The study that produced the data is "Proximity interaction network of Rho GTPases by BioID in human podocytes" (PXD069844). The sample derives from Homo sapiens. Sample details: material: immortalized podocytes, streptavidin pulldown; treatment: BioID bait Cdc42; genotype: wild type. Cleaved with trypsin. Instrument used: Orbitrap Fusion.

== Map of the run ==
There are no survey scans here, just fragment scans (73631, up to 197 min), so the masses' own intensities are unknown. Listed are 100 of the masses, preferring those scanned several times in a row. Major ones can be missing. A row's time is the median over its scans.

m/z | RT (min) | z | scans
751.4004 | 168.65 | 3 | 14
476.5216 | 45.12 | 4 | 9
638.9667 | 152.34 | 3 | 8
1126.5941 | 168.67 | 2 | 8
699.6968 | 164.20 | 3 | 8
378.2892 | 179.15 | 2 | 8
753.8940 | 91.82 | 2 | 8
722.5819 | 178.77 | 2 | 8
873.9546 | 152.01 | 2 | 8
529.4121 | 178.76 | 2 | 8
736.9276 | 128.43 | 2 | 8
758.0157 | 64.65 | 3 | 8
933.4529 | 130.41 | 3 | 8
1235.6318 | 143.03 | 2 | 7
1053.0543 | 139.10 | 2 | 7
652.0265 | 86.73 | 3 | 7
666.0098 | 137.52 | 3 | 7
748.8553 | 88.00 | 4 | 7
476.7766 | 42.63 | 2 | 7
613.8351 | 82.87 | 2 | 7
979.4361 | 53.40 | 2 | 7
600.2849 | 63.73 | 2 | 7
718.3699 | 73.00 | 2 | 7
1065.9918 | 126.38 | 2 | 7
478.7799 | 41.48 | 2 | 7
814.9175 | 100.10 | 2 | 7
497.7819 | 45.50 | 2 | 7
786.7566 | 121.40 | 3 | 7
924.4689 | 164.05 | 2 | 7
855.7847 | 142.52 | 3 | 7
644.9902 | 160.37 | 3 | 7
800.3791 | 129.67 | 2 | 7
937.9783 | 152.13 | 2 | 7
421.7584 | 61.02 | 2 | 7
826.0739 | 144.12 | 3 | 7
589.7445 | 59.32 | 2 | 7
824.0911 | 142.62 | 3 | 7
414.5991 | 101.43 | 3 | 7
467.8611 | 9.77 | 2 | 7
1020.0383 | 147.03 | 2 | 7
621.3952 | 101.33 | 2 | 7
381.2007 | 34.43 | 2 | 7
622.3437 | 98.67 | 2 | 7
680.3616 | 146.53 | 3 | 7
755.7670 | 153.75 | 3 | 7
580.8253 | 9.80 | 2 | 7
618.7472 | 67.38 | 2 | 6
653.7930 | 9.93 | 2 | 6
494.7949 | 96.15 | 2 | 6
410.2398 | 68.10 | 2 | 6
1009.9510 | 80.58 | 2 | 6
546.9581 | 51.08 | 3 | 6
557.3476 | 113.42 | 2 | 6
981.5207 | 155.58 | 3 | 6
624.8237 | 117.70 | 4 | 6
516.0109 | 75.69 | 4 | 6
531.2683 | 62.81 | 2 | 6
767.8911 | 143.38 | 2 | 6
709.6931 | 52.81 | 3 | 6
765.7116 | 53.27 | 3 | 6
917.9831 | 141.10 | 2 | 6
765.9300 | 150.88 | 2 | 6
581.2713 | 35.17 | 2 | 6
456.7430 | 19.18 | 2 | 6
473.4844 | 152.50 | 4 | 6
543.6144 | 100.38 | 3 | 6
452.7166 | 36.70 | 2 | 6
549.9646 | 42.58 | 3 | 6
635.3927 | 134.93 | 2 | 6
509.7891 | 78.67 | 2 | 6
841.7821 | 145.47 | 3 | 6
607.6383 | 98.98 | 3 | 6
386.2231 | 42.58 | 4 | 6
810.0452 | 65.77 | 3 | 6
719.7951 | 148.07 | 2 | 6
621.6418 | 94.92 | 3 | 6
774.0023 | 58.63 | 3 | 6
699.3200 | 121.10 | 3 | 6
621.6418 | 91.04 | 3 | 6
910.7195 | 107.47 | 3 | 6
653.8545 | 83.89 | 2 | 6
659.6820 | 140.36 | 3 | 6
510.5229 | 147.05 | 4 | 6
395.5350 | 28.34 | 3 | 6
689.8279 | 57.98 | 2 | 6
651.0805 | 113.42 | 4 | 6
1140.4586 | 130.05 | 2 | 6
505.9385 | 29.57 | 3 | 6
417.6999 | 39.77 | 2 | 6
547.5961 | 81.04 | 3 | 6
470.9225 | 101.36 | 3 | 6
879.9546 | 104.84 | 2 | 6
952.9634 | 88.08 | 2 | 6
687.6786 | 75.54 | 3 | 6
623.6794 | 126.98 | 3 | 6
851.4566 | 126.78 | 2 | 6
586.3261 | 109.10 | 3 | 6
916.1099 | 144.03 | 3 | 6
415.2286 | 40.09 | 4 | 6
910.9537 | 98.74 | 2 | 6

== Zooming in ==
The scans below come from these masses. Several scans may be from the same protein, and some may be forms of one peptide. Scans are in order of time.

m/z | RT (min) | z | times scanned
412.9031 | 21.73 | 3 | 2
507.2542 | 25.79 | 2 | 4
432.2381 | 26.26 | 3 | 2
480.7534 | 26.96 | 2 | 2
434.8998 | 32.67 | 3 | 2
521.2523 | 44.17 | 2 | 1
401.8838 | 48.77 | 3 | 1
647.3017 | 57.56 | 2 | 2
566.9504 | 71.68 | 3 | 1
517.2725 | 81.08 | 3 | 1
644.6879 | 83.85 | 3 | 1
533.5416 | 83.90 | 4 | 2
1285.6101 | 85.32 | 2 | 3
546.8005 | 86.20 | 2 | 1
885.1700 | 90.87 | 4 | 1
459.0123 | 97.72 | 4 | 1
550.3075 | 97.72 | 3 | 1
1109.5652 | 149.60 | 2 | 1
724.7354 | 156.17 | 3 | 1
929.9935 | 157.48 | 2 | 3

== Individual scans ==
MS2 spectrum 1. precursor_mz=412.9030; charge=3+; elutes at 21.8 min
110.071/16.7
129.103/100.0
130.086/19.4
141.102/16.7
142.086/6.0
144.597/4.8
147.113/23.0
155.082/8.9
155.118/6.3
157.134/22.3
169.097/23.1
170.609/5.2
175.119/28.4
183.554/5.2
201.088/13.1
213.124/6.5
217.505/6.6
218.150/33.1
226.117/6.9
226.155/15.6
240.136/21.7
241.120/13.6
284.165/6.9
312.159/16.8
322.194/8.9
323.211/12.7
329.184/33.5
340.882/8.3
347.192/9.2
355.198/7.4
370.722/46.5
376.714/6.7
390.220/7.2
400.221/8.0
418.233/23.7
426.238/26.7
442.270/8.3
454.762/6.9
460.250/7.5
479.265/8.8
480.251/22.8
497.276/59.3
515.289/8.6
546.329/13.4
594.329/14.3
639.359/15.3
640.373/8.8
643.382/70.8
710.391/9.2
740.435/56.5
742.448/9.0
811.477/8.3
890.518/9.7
Shortlist:
  KEAPAPPKAEAK (prob. 99%)
Fragment assignments:
| m/z | ion |
|---|---|
| 129.103 | y1-H2O+ |
| 130.086 | y1-NH3+ |
| 141.102 | internal AP-CO |
| 147.113 | y1+ |
| 169.097 | internal AP |
| 201.088 | internal EA |
| 218.150 | y2+ |
| 226.155 | internal PK |
| 240.136 | b2-H2O+ |
| 241.120 | b2-NH3+ |
| 312.159 | b3-NH3+ |
| 322.194 | y6++ |
| 323.211 | internal PPK |
| 329.184 | b3+ |
| 347.192 | y3+ |
| 370.722 | y7++ |
| 400.221 | y4-H2O+ |
| 418.233 | y4+ |
| 426.238 | b4+ |
| 454.762 | y9++ |
| 479.265 | b5-H2O+ |
| 480.251 | b5-NH3+ |
| 497.276 | b5+ |
| 546.329 | y5+ |
| 594.329 | b6+ |
| 643.382 | y6+ |
| 740.435 | y7+ |
| 811.477 | y8+ |
| 890.518 | b9+ |

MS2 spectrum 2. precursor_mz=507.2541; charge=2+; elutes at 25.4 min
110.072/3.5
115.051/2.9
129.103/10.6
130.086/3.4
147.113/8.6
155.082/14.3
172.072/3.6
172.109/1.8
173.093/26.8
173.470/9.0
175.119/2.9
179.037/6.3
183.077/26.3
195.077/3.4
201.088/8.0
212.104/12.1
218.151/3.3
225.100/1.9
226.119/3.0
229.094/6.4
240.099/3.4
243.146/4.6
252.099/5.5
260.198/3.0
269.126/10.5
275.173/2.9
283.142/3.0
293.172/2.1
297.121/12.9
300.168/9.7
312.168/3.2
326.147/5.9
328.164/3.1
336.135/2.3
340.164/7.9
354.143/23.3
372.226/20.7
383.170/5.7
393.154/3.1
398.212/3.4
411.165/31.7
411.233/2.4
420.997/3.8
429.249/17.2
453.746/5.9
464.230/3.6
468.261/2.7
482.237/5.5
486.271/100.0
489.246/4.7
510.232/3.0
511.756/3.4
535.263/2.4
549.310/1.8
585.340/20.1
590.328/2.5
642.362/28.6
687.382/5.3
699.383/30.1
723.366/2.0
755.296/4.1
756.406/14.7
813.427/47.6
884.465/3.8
Shortlist:
  EAGGGGVGGPGAK (prob. 99%)
Fragment assignments:
| m/z | ion |
|---|---|
| 115.051 | internal GG |
| 129.103 | y1-H2O+ |
| 130.086 | y1-NH3+ |
| 147.113 | y1+ |
| 155.082 | internal GP |
| 172.072 | internal GGG |
| 173.093 | a2+ |
| 183.077 | b2-H2O+ |
| 201.088 | b2+ |
| 212.104 | internal GGP |
| 218.151 | y2+ |
| 226.119 | internal PGA |
| 229.094 | internal GGGG |
| 240.099 | b3-H2O+ |
| 269.126 | internal GGPG |
| 275.173 | y3+ |
| 283.142 | internal GPGA |
| 293.172 | y7++ |
| 297.121 | b4-H2O+ |
| 354.143 | b5-H2O+ |
| 372.226 | y4+ |
| 411.165 | b6-H2O+ |
| 429.249 | y5+ |
| 486.271 | y6+ |
| 510.232 | b7-H2O+ |
| 585.340 | y7+ |
| 642.362 | y8+ |
| 699.383 | y9+ |
| 756.406 | y10+ |
| 813.427 | y11+ |
| 884.465 | y12+ |

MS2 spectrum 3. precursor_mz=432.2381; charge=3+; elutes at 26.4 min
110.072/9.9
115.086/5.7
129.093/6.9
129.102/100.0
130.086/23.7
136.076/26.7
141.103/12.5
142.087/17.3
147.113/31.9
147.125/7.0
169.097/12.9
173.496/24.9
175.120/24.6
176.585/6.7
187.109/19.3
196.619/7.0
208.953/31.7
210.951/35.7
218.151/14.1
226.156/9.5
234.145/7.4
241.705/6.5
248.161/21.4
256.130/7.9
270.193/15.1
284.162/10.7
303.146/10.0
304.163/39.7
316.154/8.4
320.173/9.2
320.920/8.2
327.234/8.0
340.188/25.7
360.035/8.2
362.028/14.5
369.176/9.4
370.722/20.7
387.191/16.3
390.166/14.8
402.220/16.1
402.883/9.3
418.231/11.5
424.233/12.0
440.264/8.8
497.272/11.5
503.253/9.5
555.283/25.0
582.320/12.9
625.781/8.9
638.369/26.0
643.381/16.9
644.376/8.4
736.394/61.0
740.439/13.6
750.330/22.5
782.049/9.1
Relative to scan 1, the neutral mass is about 58.01 Da heavier. The peaks in common include scan 1's y1+, y2+, y4+, y6+, y7+ and y7++. Moved by the same mass: that scan's b3+ to 387.191, b5+ to 555.283.
Shortlist:
  K[+58.0055]EAPAPPKAEAK (prob. 75%)
Fragment assignments:
| m/z | ion |
|---|---|
| 129.102 | y1-H2O+ |
| 130.086 | y1-NH3+ |
| 147.113 | y1+ |
| 218.151 | y2+ |
| 316.154 | b2+ |
| 370.722 | y7++ |
| 387.191 | b3+ |
| 418.231 | y4+ |
| 555.283 | b5+ |
| 643.381 | y6+ |
| 740.439 | y7+ |

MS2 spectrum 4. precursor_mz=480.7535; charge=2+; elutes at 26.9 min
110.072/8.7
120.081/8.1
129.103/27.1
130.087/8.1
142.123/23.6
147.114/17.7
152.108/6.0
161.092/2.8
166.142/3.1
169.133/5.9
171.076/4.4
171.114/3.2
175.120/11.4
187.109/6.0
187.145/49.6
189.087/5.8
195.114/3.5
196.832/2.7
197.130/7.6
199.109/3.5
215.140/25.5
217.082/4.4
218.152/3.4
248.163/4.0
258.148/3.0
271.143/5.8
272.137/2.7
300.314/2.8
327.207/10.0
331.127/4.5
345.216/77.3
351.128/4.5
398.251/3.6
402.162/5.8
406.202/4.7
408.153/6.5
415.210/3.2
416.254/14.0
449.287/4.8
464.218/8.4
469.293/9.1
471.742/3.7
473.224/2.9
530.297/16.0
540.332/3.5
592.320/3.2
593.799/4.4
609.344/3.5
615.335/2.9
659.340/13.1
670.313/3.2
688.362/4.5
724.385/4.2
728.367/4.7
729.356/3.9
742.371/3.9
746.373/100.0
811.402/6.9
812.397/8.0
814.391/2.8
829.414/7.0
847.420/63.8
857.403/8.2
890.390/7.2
Shortlist:
  ITSENAPTK (prob. 99%)
Fragment assignments:
| m/z | ion |
|---|---|
| 129.103 | y1-H2O+ |
| 130.087 | y1-NH3+ |
| 147.114 | y1+ |
| 161.092 | internal TS-CO |
| 171.076 | internal TS-H2O |
| 171.114 | internal PT-CO |
| 187.145 | a2+ |
| 189.087 | internal TS |
| 197.130 | b2-H2O+ |
| 199.109 | internal PT |
| 215.140 | b2+ |
| 217.082 | internal SE |
| 248.163 | y2+ |
| 327.207 | y3-H2O+ |
| 331.127 | internal SEN |
| 345.216 | y3+ |
| 402.162 | internal SENA |
| 415.210 | y8-H2O++ |
| 416.254 | y4+ |
| 530.297 | y5+ |
| 659.340 | y6+ |
| 728.367 | y7-H2O+ |
| 746.373 | y7+ |
| 829.414 | y8-H2O+ |
| 847.420 | y8+ |

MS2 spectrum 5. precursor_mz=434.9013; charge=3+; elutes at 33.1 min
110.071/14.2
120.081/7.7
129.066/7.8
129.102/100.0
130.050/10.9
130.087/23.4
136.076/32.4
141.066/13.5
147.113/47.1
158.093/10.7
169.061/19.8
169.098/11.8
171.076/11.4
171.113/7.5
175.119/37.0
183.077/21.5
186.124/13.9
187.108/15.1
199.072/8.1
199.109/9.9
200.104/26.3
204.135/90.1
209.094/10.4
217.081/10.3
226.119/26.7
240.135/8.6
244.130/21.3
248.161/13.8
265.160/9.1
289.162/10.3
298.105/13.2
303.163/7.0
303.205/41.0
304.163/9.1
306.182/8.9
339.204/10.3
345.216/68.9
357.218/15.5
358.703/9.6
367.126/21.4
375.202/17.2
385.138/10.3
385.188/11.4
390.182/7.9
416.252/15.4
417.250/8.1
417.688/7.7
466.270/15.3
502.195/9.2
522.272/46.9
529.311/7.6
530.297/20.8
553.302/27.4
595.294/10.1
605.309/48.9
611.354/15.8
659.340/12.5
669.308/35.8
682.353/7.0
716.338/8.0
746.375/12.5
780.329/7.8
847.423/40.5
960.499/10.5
Relative to scan 4, this peptide measures about 342.19 Da heavier. Recurring here: that scan's y1+, y2+, y3+, y4+, y5+, y6+, y7+ and y8+.
Shortlist:
  VDKITSENAPTK (prob. 99%)
Fragment assignments:
| m/z | ion |
|---|---|
| 129.102 | y1-H2O+ |
| 130.087 | y1-NH3+ |
| 147.113 | y1+ |
| 187.108 | a2+ |
| 248.161 | y2+ |
| 345.216 | y3+ |
| 357.218 | internal DKI |
| 416.252 | y4+ |
| 530.297 | y5+ |
| 659.340 | y6+ |
| 746.375 | y7+ |
| 847.423 | y8+ |
| 960.499 | y9+ |

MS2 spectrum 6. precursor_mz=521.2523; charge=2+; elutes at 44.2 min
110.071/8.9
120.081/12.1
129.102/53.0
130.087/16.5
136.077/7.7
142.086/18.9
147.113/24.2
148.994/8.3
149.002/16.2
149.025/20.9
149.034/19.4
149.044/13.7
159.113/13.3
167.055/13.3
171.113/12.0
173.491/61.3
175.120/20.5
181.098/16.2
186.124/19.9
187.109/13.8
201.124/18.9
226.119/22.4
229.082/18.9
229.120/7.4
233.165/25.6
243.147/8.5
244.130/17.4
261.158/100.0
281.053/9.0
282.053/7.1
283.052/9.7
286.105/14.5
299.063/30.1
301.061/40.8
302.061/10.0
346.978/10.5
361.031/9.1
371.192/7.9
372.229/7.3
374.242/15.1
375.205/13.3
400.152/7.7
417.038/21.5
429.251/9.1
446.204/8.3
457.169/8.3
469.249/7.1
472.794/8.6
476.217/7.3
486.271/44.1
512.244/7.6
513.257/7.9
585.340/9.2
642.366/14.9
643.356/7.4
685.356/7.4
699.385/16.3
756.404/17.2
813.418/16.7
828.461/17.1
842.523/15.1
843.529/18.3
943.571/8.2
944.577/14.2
Compared with scan 2, this peptide measures about 28.00 Da heavier. Recurring here: scan 2's y4+, y5+, y6+, y7+, y8+, y9+, y10+ and y11+. Moved by the same mass: that scan's b2+ to 229.082.
Shortlist:
  [+27.9949]-EAGGGGVGGPGAK (prob. 90%)
Fragment assignments:
| m/z | ion |
|---|---|
| 129.102 | y1-H2O+ |
| 130.087 | y1-NH3+ |
| 147.113 | y1+ |
| 201.124 | y2-NH3+ |
| 226.119 | internal PGA |
| 229.082 | b2+ |
| 286.105 | b3+ |
| 372.229 | y4+ |
| 400.152 | b5+ |
| 429.251 | y5+ |
| 457.169 | b6+ |
| 469.249 | y6-NH3+ |
| 486.271 | y6+ |
| 512.244 | parent-H2O++ |
| 585.340 | y7+ |
| 642.366 | y8+ |
| 699.385 | y9+ |
| 756.404 | y10+ |
| 813.418 | y11+ |

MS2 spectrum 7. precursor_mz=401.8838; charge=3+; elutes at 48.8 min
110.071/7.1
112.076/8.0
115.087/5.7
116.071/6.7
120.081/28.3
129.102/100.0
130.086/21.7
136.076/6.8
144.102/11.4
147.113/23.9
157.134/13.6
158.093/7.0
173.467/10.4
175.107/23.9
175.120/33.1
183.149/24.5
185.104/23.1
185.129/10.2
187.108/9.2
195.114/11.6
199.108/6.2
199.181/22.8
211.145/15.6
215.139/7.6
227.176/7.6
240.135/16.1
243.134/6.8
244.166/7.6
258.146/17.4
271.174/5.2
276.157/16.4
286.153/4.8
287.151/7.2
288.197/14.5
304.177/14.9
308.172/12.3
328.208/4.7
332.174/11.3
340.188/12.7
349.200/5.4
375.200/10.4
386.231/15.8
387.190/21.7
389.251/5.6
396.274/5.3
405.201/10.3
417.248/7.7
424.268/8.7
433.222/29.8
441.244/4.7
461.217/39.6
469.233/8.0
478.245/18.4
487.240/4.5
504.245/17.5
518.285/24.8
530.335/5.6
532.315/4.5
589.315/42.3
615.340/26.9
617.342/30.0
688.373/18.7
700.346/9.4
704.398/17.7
Shortlist:
  [+27.9949]-RFEKPLEEK (prob. 80%)
Fragment assignments:
| m/z | ion |
|---|---|
| 120.081 | immonium F |
| 129.102 | y1-H2O+ |
| 130.086 | y1-NH3+ |
| 147.113 | y1+ |
| 185.104 | b1+ |
| 258.146 | y2-H2O+ |
| 276.157 | y2+ |
| 286.153 | b4-H2O++ |
| 304.177 | a2+ |
| 308.172 | y5++ |
| 332.174 | b2+ |
| 340.188 | internal PLE |
| 387.190 | y3-H2O+ |
| 405.201 | y3+ |
| 433.222 | a3+ |
| 461.217 | b3+ |
| 469.233 | internal PLEE |
| 518.285 | y4+ |
| 589.315 | b4+ |
| 615.340 | y5+ |

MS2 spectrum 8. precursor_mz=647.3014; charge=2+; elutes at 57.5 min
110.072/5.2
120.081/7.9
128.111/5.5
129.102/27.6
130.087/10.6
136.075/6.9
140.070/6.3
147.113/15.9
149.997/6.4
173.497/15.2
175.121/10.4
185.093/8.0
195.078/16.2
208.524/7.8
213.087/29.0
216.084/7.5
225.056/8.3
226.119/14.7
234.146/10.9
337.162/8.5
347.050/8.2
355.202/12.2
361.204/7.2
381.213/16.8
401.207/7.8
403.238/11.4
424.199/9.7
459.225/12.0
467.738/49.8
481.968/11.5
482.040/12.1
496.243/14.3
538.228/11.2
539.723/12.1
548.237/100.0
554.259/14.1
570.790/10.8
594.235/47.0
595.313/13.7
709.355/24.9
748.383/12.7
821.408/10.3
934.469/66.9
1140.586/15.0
Shortlist:
  ETEPQNVDFSK (prob. 99%)
Fragment assignments:
| m/z | ion |
|---|---|
| 120.081 | immonium F |
| 129.102 | y1-H2O+ |
| 130.087 | y1-NH3+ |
| 147.113 | y1+ |
| 213.087 | b2-H2O+ |
| 234.146 | y2+ |
| 381.213 | y3+ |
| 459.225 | y8-NH3++ |
| 467.738 | y8++ |
| 496.243 | y4+ |
| 554.259 | internal PQNVD |
| 595.313 | y5+ |
| 709.355 | y6+ |
| 934.469 | y8+ |

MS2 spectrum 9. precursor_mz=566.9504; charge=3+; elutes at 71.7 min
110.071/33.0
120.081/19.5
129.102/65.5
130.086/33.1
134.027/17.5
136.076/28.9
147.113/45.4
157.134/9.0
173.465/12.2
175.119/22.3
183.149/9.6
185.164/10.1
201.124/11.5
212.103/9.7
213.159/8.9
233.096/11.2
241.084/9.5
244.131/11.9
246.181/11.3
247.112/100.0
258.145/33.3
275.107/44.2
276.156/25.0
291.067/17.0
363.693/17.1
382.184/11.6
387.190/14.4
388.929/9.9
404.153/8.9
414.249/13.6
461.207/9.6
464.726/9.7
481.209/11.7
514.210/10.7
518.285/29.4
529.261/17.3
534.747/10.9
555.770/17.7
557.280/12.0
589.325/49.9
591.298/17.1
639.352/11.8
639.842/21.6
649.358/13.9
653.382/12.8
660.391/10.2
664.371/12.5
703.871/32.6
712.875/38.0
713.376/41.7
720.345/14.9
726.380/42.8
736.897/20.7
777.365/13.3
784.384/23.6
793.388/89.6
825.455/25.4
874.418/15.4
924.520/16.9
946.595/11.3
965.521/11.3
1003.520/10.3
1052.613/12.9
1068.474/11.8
Shortlist:
  LC[+58.0055]EQDKVVHALEEK (prob. 99%)
Fragment assignments:
| m/z | ion |
|---|---|
| 110.071 | immonium H |
| 129.102 | y1-H2O+ |
| 130.086 | y1-NH3+ |
| 147.113 | y1+ |
| 244.131 | internal DK |
| 247.112 | a2+ |
| 258.145 | y2-H2O+ |
| 275.107 | b2+ |
| 276.156 | y2+ |
| 291.067 | internal C[+58.0055]E |
| 363.693 | y6++ |
| 387.190 | y3-H2O+ |
| 404.153 | b3+ |
| 518.285 | y4+ |
| 529.261 | y13+++ |
| 555.770 | b9++ |
| 589.325 | y5+ |
| 591.298 | b10++ |
| 639.352 | y11-H2O++ |
| 639.842 | y11-NH3++ |
| 703.871 | y12-H2O++ |
| 712.875 | y12++ |
| 713.376 | y12++ 13C |
| 726.380 | y6+ |
| 784.384 | y13-H2O++ |
| 793.388 | y13++ |
| 825.455 | y7+ |
| 874.418 | b7+ |
| 924.520 | y8+ |
| 1052.613 | y9+ |

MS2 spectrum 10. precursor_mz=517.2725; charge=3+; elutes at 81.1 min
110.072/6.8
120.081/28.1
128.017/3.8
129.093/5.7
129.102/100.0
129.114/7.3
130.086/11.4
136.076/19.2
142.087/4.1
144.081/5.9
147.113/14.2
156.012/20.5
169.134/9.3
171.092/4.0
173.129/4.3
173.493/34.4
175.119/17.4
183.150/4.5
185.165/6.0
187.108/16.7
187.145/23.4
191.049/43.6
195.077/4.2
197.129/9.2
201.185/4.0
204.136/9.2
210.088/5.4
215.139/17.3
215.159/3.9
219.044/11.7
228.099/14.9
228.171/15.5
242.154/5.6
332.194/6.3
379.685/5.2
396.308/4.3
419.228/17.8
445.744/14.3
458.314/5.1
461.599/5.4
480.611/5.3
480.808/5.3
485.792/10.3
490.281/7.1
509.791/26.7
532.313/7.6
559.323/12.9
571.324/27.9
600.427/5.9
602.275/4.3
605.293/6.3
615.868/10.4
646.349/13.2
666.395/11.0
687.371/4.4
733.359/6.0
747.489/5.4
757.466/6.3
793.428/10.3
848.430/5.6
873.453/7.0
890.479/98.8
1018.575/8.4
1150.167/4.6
Shortlist:
  GC[+58.0055]TIVKPFNLSQGK (prob. 99%)
Fragment assignments:
| m/z | ion |
|---|---|
| 120.081 | immonium F |
| 129.102 | y1-H2O+ |
| 130.086 | y1-NH3+ |
| 147.113 | y1+ |
| 187.108 | y2-NH3+ |
| 187.145 | internal TI-CO |
| 191.049 | a2+ |
| 197.129 | internal TI-H2O |
| 204.136 | y2+ |
| 215.139 | internal TI |
| 219.044 | b2+ |
| 228.171 | internal VK |
| 332.194 | y3+ |
| 419.228 | y4+ |
| 445.744 | y8++ |
| 509.791 | y9++ |
| 532.313 | y5+ |
| 559.323 | y10++ |
| 615.868 | y11++ |
| 646.349 | y6+ |
| 666.395 | y12++ |
| 793.428 | y7+ |
| 873.453 | y8-NH3+ |
| 890.479 | y8+ |
| 1018.575 | y9+ |

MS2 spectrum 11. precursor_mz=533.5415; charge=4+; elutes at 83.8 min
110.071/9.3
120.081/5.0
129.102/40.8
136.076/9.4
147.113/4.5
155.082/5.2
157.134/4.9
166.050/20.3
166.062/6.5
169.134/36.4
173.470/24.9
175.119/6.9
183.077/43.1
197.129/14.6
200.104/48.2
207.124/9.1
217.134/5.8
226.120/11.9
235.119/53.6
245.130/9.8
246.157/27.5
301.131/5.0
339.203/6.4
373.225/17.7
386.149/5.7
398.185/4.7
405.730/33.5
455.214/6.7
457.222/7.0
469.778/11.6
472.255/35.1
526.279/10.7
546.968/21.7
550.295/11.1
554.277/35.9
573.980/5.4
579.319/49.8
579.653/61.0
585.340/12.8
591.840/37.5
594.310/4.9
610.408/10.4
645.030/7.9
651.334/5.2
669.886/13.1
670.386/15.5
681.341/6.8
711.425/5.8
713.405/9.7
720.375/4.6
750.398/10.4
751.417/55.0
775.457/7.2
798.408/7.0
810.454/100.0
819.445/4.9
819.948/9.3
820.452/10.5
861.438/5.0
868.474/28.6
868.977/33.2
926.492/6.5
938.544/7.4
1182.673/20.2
Shortlist:
  AQPVPHYGVPFKPQIPEAR (prob. 99%)
Fragment assignments:
| m/z | ion |
|---|---|
| 110.071 | immonium H |
| 120.081 | immonium F |
| 136.076 | immonium Y |
| 169.134 | internal PV-CO |
| 175.119 | y1+ |
| 183.077 | b2-NH3+ |
| 197.129 | internal PV |
| 200.104 | b2+ |
| 207.124 | internal PH-CO |
| 217.134 | internal PF-CO |
| 226.120 | internal QP |
| 235.119 | internal PH |
| 245.130 | internal PF |
| 246.157 | y2+ |
| 301.131 | internal HY |
| 339.203 | internal PQI |
| 373.225 | internal PFK |
| 398.185 | internal PHY |
| 405.730 | y7++ |
| 457.222 | internal HYGV |
| 469.778 | y8++ |
| 472.255 | y4+ |
| 546.968 | y14+++ |
| 554.277 | internal PHYGV |
| 579.319 | y15+++ |
| 579.653 | y15+++ 13C |
| 585.340 | y5+ |
| 591.840 | y10++ |
| 594.310 | internal PVPHY |
| 651.334 | internal PVPHYG |
| 669.886 | y12++ |
| 670.386 | y12++ 13C |
| 711.425 | internal PFKPQI |
| 713.405 | y6+ |
| 751.417 | y13++ |
| 810.454 | y7+ |
| 819.948 | y14++ |
| 820.452 | y14++ 13C |
| 868.474 | y15++ |
| 868.977 | y15++ 13C |
| 938.544 | y8+ |
| 1182.673 | y10+ |

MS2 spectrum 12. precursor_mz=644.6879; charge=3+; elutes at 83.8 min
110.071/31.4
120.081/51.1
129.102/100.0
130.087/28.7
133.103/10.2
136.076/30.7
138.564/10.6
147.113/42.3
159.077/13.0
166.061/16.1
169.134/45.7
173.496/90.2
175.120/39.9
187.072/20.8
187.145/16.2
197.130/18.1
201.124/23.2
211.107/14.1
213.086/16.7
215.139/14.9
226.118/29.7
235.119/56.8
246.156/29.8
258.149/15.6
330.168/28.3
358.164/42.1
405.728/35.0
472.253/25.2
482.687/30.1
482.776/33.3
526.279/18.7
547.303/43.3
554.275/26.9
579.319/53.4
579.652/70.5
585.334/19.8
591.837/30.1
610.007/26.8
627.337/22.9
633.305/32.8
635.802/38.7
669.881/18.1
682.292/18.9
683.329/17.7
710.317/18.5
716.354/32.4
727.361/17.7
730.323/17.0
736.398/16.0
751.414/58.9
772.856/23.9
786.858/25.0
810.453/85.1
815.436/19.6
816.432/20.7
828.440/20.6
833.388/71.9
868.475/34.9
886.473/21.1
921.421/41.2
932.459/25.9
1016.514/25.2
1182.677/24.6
Relative to scan 11, the neutral mass is about 199.10 Da lighter. Shared peaks include that scan's y7+, y7++, y10+, y10++, y12++, y13++, y15++ and y15+++.
Shortlist:
  PVPHYGVPFKPQIPEAR (prob. 99%)
Fragment assignments:
| m/z | ion |
|---|---|
| 110.071 | immonium H |
| 120.081 | immonium F |
| 136.076 | immonium Y |
| 169.134 | a2+ |
| 175.120 | y1+ |
| 197.130 | b2+ |
| 246.156 | y2+ |
| 405.728 | y7++ |
| 472.253 | y4+ |
| 554.275 | internal PHYGV |
| 579.319 | y15+++ |
| 579.652 | y15+++ 13C |
| 585.334 | y5+ |
| 591.837 | y10++ |
| 669.881 | y12++ |
| 751.414 | y13++ |
| 810.453 | y7+ |
| 868.475 | y15++ |
| 1182.677 | y10+ |

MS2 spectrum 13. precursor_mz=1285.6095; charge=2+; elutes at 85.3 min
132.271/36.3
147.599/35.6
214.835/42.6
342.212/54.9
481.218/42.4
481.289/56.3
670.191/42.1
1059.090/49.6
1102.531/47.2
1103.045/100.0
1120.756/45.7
Shortlist: unknown

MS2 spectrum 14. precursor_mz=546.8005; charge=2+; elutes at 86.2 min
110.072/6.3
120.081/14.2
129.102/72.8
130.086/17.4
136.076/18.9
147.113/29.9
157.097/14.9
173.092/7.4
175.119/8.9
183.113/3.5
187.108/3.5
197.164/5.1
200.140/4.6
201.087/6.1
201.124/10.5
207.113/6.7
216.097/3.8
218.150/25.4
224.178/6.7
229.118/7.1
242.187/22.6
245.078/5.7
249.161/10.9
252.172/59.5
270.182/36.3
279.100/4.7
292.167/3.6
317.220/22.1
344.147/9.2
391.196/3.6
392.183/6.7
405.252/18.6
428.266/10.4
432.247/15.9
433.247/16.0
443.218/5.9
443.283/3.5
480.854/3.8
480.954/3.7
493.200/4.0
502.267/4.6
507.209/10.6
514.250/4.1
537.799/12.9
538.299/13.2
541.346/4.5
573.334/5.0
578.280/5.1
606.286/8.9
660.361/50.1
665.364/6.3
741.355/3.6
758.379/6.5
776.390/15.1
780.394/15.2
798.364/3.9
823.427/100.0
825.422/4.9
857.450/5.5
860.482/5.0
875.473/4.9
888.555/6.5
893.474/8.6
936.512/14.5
Shortlist:
  [+27.9949]-KLYDIDVAK (prob. 90%)
Fragment assignments:
| m/z | ion |
|---|---|
| 129.102 | a1+ |
| 130.086 | y1-NH3+ |
| 136.076 | immonium Y |
| 147.113 | y1+ |
| 157.097 | b1+ |
| 200.140 | y2-H2O+ |
| 201.124 | y2-NH3+ |
| 218.150 | y2+ |
| 229.118 | internal DI |
| 242.187 | a2+ |
| 252.172 | b2-H2O+ |
| 270.182 | b2+ |
| 279.100 | internal YD |
| 317.220 | y3+ |
| 344.147 | internal DID |
| 392.183 | internal LYD |
| 405.252 | a3+ |
| 432.247 | y4+ |
| 433.247 | b3+ |
| 443.218 | internal DIDV |
| 507.209 | internal YDID |
| 537.799 | parent-H2O++ |
| 538.299 | parent-NH3++ |
| 660.361 | y6+ |
| 758.379 | b6-H2O+ |
| 776.390 | b6+ |
| 823.427 | y7+ |
| 857.450 | b7-H2O+ |
| 936.512 | y8+ |

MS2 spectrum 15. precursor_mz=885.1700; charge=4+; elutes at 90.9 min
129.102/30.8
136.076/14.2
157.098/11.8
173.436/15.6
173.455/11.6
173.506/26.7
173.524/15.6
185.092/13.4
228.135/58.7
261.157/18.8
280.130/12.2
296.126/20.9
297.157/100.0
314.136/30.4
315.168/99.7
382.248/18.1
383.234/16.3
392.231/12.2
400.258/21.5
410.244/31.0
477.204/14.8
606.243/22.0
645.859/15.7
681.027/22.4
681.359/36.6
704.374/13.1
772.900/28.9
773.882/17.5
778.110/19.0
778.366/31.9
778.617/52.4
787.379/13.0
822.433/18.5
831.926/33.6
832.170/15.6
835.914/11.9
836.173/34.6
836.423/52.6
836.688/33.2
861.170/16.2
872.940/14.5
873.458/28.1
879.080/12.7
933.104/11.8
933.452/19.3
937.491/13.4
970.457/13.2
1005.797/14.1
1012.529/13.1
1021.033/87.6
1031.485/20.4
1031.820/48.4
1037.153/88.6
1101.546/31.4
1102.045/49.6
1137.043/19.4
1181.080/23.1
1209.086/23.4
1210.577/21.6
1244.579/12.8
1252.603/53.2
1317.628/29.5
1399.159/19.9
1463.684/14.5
Shortlist:
  LNSLPSEYESGSAC[+58.0055]PAQTVHYRPINLSSSENK at M+1 (prob. 90%)
Fragment assignments:
| m/z | ion |
|---|---|
| 129.102 | y1-H2O+ |
| 136.076 | immonium Y |
| 157.098 | internal PS-CO |
| 185.092 | internal PS |
| 228.135 | b2+ |
| 261.157 | y2+ |
| 296.126 | internal PSE-H2O |
| 297.157 | b3-H2O+ |
| 314.136 | internal PSE |
| 315.168 | b3+ |
| 410.244 | b4-H2O+ |
| 477.204 | internal PSEY |
| 606.243 | internal PSEYE |
| 681.027 | y18+++ |
| 681.359 | y18+++ 13C |
| 704.374 | y12++ |
| 772.900 | y13++ |
| 787.379 | y21+++ |
| 822.433 | y14++ |
| 1012.529 | y18-NH3++ |
| 1021.033 | y18++ |
| 1037.153 | y28+++ |
| 1101.546 | y19++ |
| 1102.045 | y19++ 13C |
| 1137.043 | y20++ |
| 1209.086 | y22++ |
| 1252.603 | y23++ |

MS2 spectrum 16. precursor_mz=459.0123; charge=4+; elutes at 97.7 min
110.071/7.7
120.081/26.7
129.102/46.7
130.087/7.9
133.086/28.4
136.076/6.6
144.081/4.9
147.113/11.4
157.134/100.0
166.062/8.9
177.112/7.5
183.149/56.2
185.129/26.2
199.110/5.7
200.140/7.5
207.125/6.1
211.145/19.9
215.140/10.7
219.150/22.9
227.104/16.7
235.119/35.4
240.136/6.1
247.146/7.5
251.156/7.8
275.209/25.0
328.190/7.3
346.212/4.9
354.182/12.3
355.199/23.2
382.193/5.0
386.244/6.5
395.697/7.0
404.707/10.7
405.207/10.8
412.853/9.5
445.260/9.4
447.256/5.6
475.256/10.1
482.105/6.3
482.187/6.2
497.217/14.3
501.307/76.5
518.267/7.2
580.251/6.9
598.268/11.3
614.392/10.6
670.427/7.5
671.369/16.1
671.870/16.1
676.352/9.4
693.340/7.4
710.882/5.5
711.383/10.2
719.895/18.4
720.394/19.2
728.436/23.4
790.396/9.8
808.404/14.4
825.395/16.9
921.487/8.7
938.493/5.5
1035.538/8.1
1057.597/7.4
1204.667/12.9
Shortlist:
  ALPLPHFDTINLPEKK (prob. 99%)
Fragment assignments:
| m/z | ion |
|---|---|
| 110.071 | immonium H |
| 120.081 | immonium F |
| 129.102 | y1-H2O+ |
| 130.087 | y1-NH3+ |
| 147.113 | y1+ |
| 157.134 | a2+ |
| 183.149 | internal LP-CO |
| 185.129 | b2+ |
| 199.110 | internal PE-CO |
| 207.125 | internal PH-CO |
| 211.145 | internal LP |
| 215.140 | internal TI |
| 227.104 | internal PE |
| 235.119 | internal PH |
| 251.156 | y4++ |
| 275.209 | y2+ |
| 355.199 | internal PEK |
| 382.193 | internal PHF |
| 386.244 | y3-H2O+ |
| 445.260 | internal PLPH |
| 497.217 | internal PHFD |
| 501.307 | y4+ |
| 598.268 | internal PHFDT |
| 614.392 | y5+ |
| 671.369 | y11++ |
| 671.870 | y11++ 13C |
| 710.882 | y12-H2O++ |
| 711.383 | y12-NH3++ |
| 719.895 | y12++ |
| 720.394 | y12++ 13C |
| 728.436 | y6+ |
| 1057.597 | y9+ |
| 1204.667 | y10+ |

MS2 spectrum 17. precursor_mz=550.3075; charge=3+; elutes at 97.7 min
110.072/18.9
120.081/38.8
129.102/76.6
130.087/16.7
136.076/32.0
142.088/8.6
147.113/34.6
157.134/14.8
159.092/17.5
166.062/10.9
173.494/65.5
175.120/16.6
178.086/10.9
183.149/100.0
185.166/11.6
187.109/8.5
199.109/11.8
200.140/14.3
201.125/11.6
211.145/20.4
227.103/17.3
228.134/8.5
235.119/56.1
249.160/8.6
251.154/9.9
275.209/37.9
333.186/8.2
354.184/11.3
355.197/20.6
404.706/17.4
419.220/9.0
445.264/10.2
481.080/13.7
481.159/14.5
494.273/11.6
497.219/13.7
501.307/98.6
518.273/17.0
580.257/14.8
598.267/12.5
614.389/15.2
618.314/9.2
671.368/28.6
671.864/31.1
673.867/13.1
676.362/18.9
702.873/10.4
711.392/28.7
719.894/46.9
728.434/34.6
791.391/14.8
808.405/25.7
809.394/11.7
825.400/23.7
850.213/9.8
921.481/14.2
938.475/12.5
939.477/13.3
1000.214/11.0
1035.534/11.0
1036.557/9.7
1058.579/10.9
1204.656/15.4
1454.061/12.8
Relative to scan 16, this peptide measures about 184.12 Da lighter. Recurring here: scan 16's y2+, y4+, y4++, y5+, y6+, y10+, y11++ and y12++.
Shortlist:
  PLPHFDTINLPEKK (prob. 99%)
Fragment assignments:
| m/z | ion |
|---|---|
| 110.072 | immonium H |
| 120.081 | immonium F |
| 129.102 | y1-H2O+ |
| 130.087 | y1-NH3+ |
| 147.113 | y1+ |
| 183.149 | a2+ |
| 199.109 | internal PE-CO |
| 200.140 | internal IN-CO |
| 211.145 | b2+ |
| 227.103 | internal PE |
| 228.134 | internal IN |
| 235.119 | internal PH |
| 251.154 | y4++ |
| 275.209 | y2+ |
| 354.184 | b6++ |
| 355.197 | internal PEK |
| 404.706 | b7++ |
| 445.264 | b4+ |
| 497.219 | internal PHFD |
| 501.307 | y4+ |
| 518.273 | b9++ |
| 598.267 | internal PHFDT |
| 614.389 | y5+ |
| 671.368 | y11++ |
| 671.864 | y11++ 13C |
| 711.392 | y6-NH3+ |
| 719.894 | y12++ |
| 728.434 | y6+ |
| 808.405 | b7+ |
| 921.481 | b8+ |
| 1035.534 | b9+ |
| 1204.656 | y10+ |

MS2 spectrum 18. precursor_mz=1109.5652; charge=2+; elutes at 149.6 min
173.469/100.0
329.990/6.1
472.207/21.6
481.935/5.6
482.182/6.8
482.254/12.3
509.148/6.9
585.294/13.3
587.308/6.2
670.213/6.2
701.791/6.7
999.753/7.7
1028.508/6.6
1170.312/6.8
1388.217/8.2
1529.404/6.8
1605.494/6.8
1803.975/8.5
Shortlist:
  [+27.9949]-SVAEGLSGSLVQEPFQLATEK (prob. 35%)
Fragment assignments:
| m/z | ion |
|---|---|
| 472.207 | b5+ |
| 585.294 | b6+ |
| 1028.508 | b11+ |
| 1803.975 | y17+ |

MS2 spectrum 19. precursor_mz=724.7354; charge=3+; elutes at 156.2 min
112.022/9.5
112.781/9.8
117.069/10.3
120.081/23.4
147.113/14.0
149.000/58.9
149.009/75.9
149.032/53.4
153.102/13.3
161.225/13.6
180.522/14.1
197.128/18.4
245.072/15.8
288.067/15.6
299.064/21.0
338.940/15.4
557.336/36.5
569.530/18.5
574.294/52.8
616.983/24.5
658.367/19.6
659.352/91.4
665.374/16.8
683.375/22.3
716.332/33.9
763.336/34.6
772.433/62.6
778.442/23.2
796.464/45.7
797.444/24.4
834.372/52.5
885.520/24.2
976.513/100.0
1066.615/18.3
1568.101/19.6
Shortlist:
  TPGQVLSLISSLGFNTPIAEK (prob. 90%)
Fragment assignments:
| m/z | ion |
|---|---|
| 120.081 | immonium F |
| 147.113 | y1+ |
| 557.336 | y5+ |
| 658.367 | y6+ |
| 665.374 | b7-H2O+ |
| 683.375 | b7+ |
| 772.433 | y7+ |
| 778.442 | b8-H2O+ |
| 796.464 | b8+ |
| 976.513 | y9+ |

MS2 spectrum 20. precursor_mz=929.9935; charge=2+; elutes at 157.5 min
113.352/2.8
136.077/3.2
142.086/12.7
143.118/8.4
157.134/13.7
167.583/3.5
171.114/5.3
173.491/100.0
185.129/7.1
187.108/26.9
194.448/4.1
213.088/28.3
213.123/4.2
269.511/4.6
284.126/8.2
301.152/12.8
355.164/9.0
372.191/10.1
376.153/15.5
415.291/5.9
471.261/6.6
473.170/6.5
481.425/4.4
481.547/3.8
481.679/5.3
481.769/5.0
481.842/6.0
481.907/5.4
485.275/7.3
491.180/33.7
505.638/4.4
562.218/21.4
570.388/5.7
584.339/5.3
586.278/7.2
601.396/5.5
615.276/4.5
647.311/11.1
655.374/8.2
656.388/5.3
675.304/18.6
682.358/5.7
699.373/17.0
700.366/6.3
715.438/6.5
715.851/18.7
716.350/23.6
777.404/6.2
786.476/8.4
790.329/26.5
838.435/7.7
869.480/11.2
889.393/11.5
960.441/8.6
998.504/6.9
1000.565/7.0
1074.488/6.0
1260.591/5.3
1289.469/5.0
Shortlist:
  LAPDYDALDVANK[+58.0055]IGII (prob. 40%)
Fragment assignments:
| m/z | ion |
|---|---|
| 136.077 | immonium Y |
| 157.134 | a2+ |
| 185.129 | b2+ |
| 415.291 | y4+ |
| 584.339 | y11-NH3++ |
| 601.396 | y5+ |
| 647.311 | a6+ |
| 675.304 | b6+ |
| 715.438 | y6+ |
| 786.476 | y7+ |
| 1000.565 | y9+ |

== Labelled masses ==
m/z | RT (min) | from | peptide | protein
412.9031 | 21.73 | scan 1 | KEAPAPPKAEAK | RPL23A
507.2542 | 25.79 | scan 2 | EAGGGGVGGPGAK | SERBP1
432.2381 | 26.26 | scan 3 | K[+58.0055]EAPAPPKAEAK (uncertain) | RPL23A, if the peptide is right
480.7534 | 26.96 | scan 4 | ITSENAPTK | PLEKHA5
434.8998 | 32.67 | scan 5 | VDKITSENAPTK | PLEKHA5
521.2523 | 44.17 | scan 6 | [+27.9949]-EAGGGGVGGPGAK | SERBP1
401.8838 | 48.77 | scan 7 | [+27.9949]-RFEKPLEEK (uncertain) | SERBP1, if the peptide is right
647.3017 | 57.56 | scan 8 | ETEPQNVDFSK | PLEKHA5
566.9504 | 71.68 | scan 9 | LC[+58.0055]EQDKVVHALEEK | PLEKHA5
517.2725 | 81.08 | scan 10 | GC[+58.0055]TIVKPFNLSQGK | TPX2
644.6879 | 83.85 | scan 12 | PVPHYGVPFKPQIPEAR | TPX2
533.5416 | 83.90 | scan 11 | AQPVPHYGVPFKPQIPEAR | TPX2
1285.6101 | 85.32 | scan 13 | unlabelled | -
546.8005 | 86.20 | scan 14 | [+27.9949]-KLYDIDVAK | RPL23A
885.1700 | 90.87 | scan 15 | LNSLPSEYESGSAC[+58.0055]PAQTVHYRPINLSSSENK at M+1 | PLEKHA5
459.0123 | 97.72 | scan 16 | ALPLPHFDTINLPEKK | TPX2
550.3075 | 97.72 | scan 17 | PLPHFDTINLPEKK | TPX2
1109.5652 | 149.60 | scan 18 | [+27.9949]-SVAEGLSGSLVQEPFQLATEK (only a guess) | TPX2, if the peptide is right
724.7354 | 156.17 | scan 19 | TPGQVLSLISSLGFNTPIAEK | MASTL
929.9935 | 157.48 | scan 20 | LAPDYDALDVANK[+58.0055]IGII (only a guess) | RPL23A, if the peptide is right

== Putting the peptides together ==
- Scans 1 and 14: 2 peptides of Large ribosomal subunit protein uL23 (RPL23A, P62750). These scans cover residues 7-18 and 115-123 of its 156 residues. Scans 3 and 20 may belong here too.
- Scans 4, 5, 8, 9 and 15: 5 peptides of Pleckstrin homology domain-containing family A member 5 (PLEKHA5, Q9HAU0). These scans cover residues 277-288, 346-377, 642-655 and 984-994 of its 1116 residues.
- Scans 10, 11, 12, 16 and 17: 5 peptides of Targeting protein for Xklp2 (TPX2, Q9ULW0). These scans cover residues 300-313, 513-531 and 568-583 of its 747 residues. Scan 18 may belong here too.